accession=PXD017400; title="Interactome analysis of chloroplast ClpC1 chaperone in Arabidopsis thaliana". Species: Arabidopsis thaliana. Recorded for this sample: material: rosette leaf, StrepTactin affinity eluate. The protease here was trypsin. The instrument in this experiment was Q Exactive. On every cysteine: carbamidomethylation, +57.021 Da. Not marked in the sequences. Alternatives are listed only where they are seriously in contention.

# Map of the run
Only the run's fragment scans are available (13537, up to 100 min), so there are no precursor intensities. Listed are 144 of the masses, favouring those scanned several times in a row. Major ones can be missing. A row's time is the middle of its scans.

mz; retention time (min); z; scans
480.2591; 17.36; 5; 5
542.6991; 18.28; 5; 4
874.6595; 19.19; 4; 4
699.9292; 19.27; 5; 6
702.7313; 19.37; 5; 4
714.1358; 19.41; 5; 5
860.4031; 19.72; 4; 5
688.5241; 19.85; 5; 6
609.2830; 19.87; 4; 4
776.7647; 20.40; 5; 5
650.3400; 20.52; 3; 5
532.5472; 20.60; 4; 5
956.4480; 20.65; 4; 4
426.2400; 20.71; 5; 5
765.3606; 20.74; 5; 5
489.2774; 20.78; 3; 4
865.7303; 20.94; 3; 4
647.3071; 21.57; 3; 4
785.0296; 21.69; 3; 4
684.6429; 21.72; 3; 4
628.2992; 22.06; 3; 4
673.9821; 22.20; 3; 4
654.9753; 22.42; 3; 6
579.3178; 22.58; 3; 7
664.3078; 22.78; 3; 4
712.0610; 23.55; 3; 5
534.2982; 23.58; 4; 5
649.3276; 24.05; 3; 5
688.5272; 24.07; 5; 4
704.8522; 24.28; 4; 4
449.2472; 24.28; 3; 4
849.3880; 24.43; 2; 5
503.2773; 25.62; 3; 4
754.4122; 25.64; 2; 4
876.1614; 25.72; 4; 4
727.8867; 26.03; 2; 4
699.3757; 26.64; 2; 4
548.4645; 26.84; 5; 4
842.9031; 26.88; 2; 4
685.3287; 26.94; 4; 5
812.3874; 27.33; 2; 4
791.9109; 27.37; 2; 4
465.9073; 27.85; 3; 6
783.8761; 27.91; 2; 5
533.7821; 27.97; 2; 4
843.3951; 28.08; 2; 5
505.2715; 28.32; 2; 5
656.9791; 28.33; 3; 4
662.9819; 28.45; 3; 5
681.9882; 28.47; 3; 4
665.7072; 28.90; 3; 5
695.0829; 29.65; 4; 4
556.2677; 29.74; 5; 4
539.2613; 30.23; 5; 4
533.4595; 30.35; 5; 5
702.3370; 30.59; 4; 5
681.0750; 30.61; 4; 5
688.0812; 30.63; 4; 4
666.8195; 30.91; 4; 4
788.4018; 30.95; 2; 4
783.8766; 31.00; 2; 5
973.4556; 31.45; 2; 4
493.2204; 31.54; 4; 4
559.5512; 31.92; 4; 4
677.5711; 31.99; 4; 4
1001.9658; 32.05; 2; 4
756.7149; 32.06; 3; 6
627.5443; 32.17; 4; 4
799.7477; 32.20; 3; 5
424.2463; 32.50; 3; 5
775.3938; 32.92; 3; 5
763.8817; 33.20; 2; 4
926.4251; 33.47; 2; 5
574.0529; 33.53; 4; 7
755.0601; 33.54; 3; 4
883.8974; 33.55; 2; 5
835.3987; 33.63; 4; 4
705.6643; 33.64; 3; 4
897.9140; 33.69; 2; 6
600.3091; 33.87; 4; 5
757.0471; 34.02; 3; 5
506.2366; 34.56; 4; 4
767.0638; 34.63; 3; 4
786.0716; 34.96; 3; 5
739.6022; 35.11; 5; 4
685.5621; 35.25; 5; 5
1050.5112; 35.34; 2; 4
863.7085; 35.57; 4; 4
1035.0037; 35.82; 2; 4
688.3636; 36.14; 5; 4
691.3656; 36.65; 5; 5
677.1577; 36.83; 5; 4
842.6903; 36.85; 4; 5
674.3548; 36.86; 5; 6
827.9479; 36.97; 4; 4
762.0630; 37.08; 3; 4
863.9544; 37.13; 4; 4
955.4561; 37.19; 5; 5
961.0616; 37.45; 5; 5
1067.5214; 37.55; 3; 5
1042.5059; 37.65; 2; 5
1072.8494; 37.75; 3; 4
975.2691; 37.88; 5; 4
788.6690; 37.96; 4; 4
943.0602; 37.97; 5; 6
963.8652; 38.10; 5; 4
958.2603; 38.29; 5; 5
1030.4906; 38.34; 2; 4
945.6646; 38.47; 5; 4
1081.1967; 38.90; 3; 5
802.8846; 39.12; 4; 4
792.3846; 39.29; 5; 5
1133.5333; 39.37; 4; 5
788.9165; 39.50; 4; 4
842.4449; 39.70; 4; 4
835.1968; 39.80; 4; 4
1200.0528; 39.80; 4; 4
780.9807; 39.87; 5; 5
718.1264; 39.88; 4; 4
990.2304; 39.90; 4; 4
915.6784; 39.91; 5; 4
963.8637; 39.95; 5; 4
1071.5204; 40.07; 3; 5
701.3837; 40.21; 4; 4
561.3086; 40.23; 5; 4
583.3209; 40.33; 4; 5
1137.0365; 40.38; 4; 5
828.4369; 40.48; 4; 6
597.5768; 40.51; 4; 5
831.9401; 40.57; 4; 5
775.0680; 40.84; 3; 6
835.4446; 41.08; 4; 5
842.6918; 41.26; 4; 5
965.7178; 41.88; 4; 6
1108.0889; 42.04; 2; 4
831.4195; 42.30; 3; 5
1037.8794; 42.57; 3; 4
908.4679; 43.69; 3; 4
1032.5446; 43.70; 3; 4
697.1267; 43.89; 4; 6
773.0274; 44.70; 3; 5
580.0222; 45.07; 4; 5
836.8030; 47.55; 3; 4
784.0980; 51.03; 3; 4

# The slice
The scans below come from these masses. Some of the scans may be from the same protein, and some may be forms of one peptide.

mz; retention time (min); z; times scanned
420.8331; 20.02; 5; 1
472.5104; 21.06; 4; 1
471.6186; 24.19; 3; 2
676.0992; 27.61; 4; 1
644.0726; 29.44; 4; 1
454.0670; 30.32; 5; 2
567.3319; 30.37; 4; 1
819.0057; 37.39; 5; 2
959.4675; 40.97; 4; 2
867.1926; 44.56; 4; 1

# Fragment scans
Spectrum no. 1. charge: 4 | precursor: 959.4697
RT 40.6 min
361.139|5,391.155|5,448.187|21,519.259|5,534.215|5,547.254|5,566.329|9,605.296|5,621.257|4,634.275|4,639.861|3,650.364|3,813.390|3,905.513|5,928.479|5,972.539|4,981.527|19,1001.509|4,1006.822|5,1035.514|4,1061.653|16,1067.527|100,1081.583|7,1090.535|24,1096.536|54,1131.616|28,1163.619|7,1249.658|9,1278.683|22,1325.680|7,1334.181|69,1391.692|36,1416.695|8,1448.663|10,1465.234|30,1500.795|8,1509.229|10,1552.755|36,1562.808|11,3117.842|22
Fragment annotation:
- 905.513: y8
- 1131.616: y10
- 1278.683: y11
- 981.527: y18++
- 1081.583: y20++
- 1334.181: y25++
- 1391.692: y26++
- 1465.234: y27++
- 1067.527: y30+++
- 1096.536: y31+++
- 448.187: b4
- 547.254: b5
- 1325.680: y25-NH3++
- 519.259: a5
Assignment: DFQGVSPSSFDGNGNYSIGVKDQGVFPEIRFDAVGK isolated at M+1
Reliability: probable
Other candidates: none
Source protein: Large ribosomal subunit protein uL5c (RPL5, O04603)

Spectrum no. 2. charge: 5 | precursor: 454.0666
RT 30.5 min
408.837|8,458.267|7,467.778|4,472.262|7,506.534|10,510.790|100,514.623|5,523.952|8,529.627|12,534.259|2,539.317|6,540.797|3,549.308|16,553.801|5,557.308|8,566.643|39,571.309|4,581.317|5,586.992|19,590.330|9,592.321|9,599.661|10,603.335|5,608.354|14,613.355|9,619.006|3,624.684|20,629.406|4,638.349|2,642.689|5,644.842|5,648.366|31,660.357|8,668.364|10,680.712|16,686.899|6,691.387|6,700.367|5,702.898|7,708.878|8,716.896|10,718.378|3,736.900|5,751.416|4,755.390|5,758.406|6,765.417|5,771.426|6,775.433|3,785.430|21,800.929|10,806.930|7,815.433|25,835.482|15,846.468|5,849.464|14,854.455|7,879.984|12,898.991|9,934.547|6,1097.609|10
Fragment annotation:
- 608.354: y5
- 835.482: y7
- 934.547: y8
- 467.778: y8++
- 1097.609: y9
- 549.308: y9++
- 613.355: y10++
- 686.899: y11++
- 458.267: y11+++
- 751.416: y12++
- 879.984: y14++
- 586.992: y14+++
- 624.684: y15+++
- 648.366: y16+++
- 680.712: y17+++
- 540.797: y9-NH3++
- 806.930: y13-H2O++
- 534.259: int. KEEF
- 539.317: int. PALKE
- 668.364: int. PALKEE
Assignment: IIPALKEEFKYVNIHQVPK
Reliability: confident
Other candidates: none
Source protein: Large ribosomal subunit protein uL5c (RPL5, O04603)

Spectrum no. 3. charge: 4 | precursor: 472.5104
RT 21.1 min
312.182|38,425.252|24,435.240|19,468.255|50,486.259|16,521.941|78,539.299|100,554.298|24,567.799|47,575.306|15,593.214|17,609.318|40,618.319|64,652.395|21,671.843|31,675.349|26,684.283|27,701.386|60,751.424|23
Fragment annotation:
- 312.182: y2
- 539.299: y4
- 652.395: y5
- 701.386: y11++
- 486.259: b4
- 567.799: b9++
- 618.319: b10++
- 609.318: b10-H2O++
- 468.255: precursor-NH3++++
Assignment: KEEVVTREYTINLHR
Reliability: probable
Other candidates: none
Source protein: Large ribosomal subunit protein eL31z (RPL31A, Q9SLL7) (or a close relative)

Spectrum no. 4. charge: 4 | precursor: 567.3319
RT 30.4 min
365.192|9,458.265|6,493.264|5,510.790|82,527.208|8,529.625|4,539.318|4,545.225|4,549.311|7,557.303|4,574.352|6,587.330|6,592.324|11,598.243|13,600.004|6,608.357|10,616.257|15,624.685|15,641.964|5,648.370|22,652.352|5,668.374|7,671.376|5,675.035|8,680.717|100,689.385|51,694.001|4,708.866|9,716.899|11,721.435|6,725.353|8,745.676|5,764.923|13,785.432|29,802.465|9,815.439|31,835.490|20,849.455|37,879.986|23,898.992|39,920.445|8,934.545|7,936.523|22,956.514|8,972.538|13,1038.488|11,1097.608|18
Same neutral mass as scan 2, at another charge and at about the same time. The peaks in common include that scan's y8, y9, y9++, y11+++, y14++, y15+++, y16+++ and y17+++.
Fragment annotation:
- 608.357: y5
- 721.435: y6
- 835.490: y7
- 934.545: y8
- 1097.608: y9
- 549.311: y9++
- 458.265: y11+++
- 879.986: y14++
- 936.523: y15++
- 624.685: y15+++
- 648.370: y16+++
- 680.717: y17+++
- 510.790: y17++++
- 764.923: b13-NH3++
- 365.192: int. NIH
- 539.318: int. PALKE
Assignment: IIPALKEEFKYVNIHQVPK
Reliability: confident
Other candidates: none
Source protein: Large ribosomal subunit protein uL5c (RPL5, O04603)

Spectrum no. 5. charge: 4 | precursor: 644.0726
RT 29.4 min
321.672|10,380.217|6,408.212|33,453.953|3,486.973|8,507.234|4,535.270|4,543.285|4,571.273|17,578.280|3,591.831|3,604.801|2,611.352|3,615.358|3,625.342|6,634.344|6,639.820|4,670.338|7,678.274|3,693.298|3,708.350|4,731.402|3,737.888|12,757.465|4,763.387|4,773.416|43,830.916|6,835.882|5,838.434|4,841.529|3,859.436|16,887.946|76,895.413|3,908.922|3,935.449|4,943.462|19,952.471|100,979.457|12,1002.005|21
Fragment annotation:
- 757.465: y6
- 737.888: y12++
- 773.416: y13++
- 830.916: y14++
- 859.436: y15++
- 887.946: y16++
- 952.471: y17++
- 1002.005: y18++
- 408.212: b3
- 571.273: b4
- 670.338: b5
- 908.922: b16++
- 943.462: y17-H2O++
- 895.413: b8-H2O
- 380.217: a3
- 639.820: precursor-NH3++++
Assignment: RNHYVEGGDAGNRENFINELIR
Reliability: probable
Other candidates: none
Source protein: Large ribosomal subunit protein uL30y (RPL7B, P60040)

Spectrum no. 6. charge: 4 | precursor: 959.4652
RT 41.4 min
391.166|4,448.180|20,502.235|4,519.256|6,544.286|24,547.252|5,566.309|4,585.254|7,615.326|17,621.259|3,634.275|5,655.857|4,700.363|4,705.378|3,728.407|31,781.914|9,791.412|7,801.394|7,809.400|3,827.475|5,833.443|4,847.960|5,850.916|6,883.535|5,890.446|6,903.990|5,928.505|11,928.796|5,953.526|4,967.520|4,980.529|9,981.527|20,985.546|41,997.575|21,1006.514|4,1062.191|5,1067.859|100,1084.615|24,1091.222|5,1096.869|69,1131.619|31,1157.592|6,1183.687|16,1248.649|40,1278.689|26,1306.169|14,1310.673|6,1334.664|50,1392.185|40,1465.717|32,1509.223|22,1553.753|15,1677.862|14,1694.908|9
Fragment annotation:
- 1131.619: y10
- 566.309: y10++
- 1278.689: y11
- 781.914: y14++
- 1677.862: y15
- 981.527: y18++
- 1248.649: y23++
- 1306.169: y24++
- 1334.664: y25++
- 1392.185: y26++
- 1465.717: y27++
- 1509.223: y28++
- 1067.859: y30+++
- 1096.869: y31+++
- 391.166: b3
- 448.180: b4
- 547.252: b5
- 634.275: b6
- 519.256: a5
Assignment: DFQGVSPSSFDGN[Deamidated]GNYSIGVKDQGVFPEIRFDAVGK
Reliability: probable
Other candidates: none
Source protein: Large ribosomal subunit protein uL5c (RPL5, O04603)

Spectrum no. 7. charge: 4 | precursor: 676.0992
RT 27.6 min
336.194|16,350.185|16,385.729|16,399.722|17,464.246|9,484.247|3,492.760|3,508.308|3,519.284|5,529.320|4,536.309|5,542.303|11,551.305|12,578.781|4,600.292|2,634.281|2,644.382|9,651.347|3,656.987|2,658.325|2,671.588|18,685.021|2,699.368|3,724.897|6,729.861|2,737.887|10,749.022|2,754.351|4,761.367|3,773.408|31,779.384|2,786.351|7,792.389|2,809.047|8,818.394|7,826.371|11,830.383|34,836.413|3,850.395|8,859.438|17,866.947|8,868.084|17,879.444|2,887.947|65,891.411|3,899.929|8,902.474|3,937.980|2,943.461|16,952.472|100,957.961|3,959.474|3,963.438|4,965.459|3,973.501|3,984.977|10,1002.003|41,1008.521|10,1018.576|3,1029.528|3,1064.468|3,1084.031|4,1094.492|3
Relative to scan 5, this peptide measures about 128.11 Da heavier. Shared peaks include that scan's y12++, y13++, y15++, y16++, y17++ and y18++. Shifted by that mass: scan 5's b3 to 536.309 (b4 here), b4 to 699.368 (b5 here).
Fragment annotation:
- 644.382: y5
- 1018.576: y8
- 737.887: y12++
- 773.408: y13++
- 859.438: y15++
- 887.947: y16++
- 952.472: y17++
- 1002.003: y18++
- 536.309: b4
- 699.368: b5
- 350.185: b5++
- 399.722: b6++
- 464.246: b7++
- 492.760: b8++
- 578.781: b10++
- 879.444: y16-NH3++
- 943.461: y17-H2O++
- 519.284: b4-NH3
- 484.247: b8-NH3++
- 508.308: a4
- 671.588: precursor-H2O++++
Assignment: KRNHYVEGGDAGNRENFINELIR
Reliability: probable
Other candidates: none
Source protein: Large ribosomal subunit protein uL30y (RPL7B, P60040)

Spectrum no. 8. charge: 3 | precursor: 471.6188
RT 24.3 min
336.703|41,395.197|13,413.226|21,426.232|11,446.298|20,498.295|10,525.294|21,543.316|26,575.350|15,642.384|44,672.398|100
Fragment annotation:
- 446.298: y4
- 575.350: y5
- 672.398: y6
- 336.703: y6++
- 543.316: b5
- 642.384: b6
- 426.232: b4-H2O
Assignment: VESKVVVPESVLK
Reliability: probable
Other candidates: none
Source protein: Large ribosomal subunit protein uL30y (RPL7B, P60040)

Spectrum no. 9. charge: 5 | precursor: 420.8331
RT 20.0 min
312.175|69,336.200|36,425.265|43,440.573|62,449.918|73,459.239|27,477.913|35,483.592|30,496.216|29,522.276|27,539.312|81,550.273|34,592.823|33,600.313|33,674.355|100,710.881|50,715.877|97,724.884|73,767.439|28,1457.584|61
Compared with scan 3, this peptide measures about 213.12 Da heavier. Recurring here: scan 3's y2 and y4. Moved by the same mass, divided by the ion's charge: scan 3's b9++ to 674.355 (b11++ here), b10++ to 724.884 (b12++ here).
Fragment annotation:
- 312.175: y2
- 425.265: y3
- 539.312: y4
- 600.313: b5
- 592.823: b10++
- 674.355: b11++
- 724.884: b12++
- 483.592: b12+++
- 522.276: y4-NH3
- 715.877: b12-H2O++
Assignment: GRKEEVVTREYTINLHR
Reliability: probable
Other candidates: none
Source protein: Large ribosomal subunit protein eL31z (RPL31A, Q9SLL7) (or a close relative)

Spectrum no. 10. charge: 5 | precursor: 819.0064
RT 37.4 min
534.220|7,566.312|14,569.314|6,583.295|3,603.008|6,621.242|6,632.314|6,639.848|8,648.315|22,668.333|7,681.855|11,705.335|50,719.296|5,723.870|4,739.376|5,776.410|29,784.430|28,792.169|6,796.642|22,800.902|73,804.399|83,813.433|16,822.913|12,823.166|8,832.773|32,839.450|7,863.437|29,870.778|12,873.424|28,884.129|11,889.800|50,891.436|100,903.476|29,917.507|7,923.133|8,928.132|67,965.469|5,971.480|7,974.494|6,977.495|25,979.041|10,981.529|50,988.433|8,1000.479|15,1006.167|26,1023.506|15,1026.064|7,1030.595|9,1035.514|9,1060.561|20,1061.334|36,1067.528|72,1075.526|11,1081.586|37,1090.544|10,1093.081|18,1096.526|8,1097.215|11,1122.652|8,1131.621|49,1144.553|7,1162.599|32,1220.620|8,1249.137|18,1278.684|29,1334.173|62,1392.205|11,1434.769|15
Compared with scan 6, the neutral mass is about 256.16 Da heavier. Recurring here: scan 6's y10, y10++, y11 and y18++.
Fragment annotation:
- 1131.621: y10
- 566.312: y10++
- 1278.684: y11
- 639.848: y11++
- 1434.769: y13
- 839.450: y15++
- 903.476: y16++
- 981.529: y18++
- 1081.586: y20++
- 832.773: y23+++
- 870.778: y24+++
- 1334.173: y25++
- 889.800: y25+++
- 928.132: y26+++
- 1006.167: y28+++
- 1067.528: y30+++
- 1096.526: y31+++
- 648.315: b5
- 705.335: b6
- 804.399: b7
- 891.436: b8
- 1075.526: b10
- 873.424: b8-H2O
- 1144.553: b11-H2O
- 776.410: a7
- 863.437: a8
- 1023.506: precursor++++
- 534.220: int. PSSFD
Assignment: TRDFQGVSPSSFDGNGNYSIGVKDQGVFPEIRFDAVGK
Reliability: probable
Other candidates: none
Source protein: Large ribosomal subunit protein uL5c (RPL5, O04603)

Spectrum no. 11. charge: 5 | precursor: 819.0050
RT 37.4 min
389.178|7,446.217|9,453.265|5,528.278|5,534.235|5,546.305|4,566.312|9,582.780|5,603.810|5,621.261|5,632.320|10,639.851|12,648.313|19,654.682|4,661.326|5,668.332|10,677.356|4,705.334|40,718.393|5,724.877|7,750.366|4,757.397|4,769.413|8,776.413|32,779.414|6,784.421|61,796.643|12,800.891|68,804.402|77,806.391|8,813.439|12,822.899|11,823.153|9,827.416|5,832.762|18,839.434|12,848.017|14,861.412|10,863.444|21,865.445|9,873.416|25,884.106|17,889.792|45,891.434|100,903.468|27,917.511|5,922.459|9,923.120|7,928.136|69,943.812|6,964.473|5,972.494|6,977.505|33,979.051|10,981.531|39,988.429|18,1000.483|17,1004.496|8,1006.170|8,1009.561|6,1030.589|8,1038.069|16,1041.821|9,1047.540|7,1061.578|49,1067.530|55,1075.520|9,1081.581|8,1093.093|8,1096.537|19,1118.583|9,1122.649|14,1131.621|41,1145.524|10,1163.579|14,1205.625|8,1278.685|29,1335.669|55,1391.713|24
Same precursor as scan 10 and at about the same time. Recurring here: scan 10's y18++, y20++, y23+++, y25+++, y26+++, y28+++, y30+++ and y31+++.
Fragment annotation:
- 453.265: y8++
- 1131.621: y10
- 566.312: y10++
- 1278.685: y11
- 639.851: y11++
- 839.434: y15++
- 981.531: y18++
- 654.682: y18+++
- 1038.069: y19++
- 1081.581: y20++
- 832.762: y23+++
- 889.792: y25+++
- 1391.713: y26++
- 928.136: y26+++
- 1006.170: y28+++
- 1067.530: y30+++
- 1096.537: y31+++
- 648.313: b5
- 705.334: b6
- 804.402: b7
- 891.434: b8
- 446.217: b8++
- 1075.520: b10
- 873.416: b8-H2O
- 1145.524: b11-NH3
- 863.444: a8
- 546.305: int. EIRF
Assignment: TRDFQGVSPSSFDGNGNYSIGVKDQGVFPEIRFDAVGK
Reliability: probable
Other candidates: none
Source protein: Large ribosomal subunit protein uL5c (RPL5, O04603)

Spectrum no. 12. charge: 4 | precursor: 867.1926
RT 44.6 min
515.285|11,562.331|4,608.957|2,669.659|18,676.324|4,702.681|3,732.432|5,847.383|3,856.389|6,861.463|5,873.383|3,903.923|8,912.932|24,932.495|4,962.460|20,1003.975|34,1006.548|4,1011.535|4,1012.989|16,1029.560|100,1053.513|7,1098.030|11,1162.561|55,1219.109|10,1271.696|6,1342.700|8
Fragment annotation:
- 562.331: y6
- 732.432: y8
- 861.463: y9
- 932.495: y10
- 1029.560: y11
- 515.285: y11++
- 1271.696: y13
- 873.383: b7
- 856.389: b14++
- 912.932: b15++
- 608.957: b15+++
- 962.460: b16++
- 1012.989: b17++
- 1098.030: b19++
- 1162.561: b20++
- 1219.109: b21++
- 847.383: b14-H2O++
- 903.923: b15-H2O++
- 1003.975: b17-H2O++
- 1053.513: b18-H2O++
Assignment: KRNDDEDAKEEFFSLVTVAEIPAEGLSGLGTK
Reliability: probable
Other candidates: none
Source protein: Large ribosomal subunit protein eL31z (RPL31A, Q9SLL7) (or a close relative)

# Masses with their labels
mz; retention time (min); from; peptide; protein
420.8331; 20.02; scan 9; GRKEEVVTREYTINLHR; RPL31A (or a close relative)
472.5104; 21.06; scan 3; KEEVVTREYTINLHR; RPL31A (or a close relative)
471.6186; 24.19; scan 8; VESKVVVPESVLK; RPL7B
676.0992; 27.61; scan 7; KRNHYVEGGDAGNRENFINELIR; RPL7B
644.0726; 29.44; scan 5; RNHYVEGGDAGNRENFINELIR; RPL7B
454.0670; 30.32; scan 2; IIPALKEEFKYVNIHQVPK; RPL5
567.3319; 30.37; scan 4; IIPALKEEFKYVNIHQVPK; RPL5
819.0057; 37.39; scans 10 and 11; TRDFQGVSPSSFDGNGNYSIGVKDQGVFPEIRFDAVGK; RPL5
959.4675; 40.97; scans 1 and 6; DFQGVSPSSFDGNGNYSIGVKDQGVFPEIRFDAVGK isolated at M+1; RPL5
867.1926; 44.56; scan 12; KRNDDEDAKEEFFSLVTVAEIPAEGLSGLGTK; RPL31A (or a close relative)

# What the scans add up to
- Scans 1, 2, 4, 6, 10 and 11: 3 peptides of Large ribosomal subunit protein uL5c (RPL5, O04603). These scans cover residues 67-85 and 166-203 of its 262 residues.
- Scans 3, 9 and 12: 3 peptides of Large ribosomal subunit protein eL31z (RPL31A, Q9SLL7). These scans cover residues 6-22 and 82-113 of its 119 residues. Each could also come from a close relative.
- Scans 5, 7 and 8: 3 peptides of Large ribosomal subunit protein uL30y (RPL7B, P60040). These scans cover residues 2-14 and 217-239 of its 242 residues.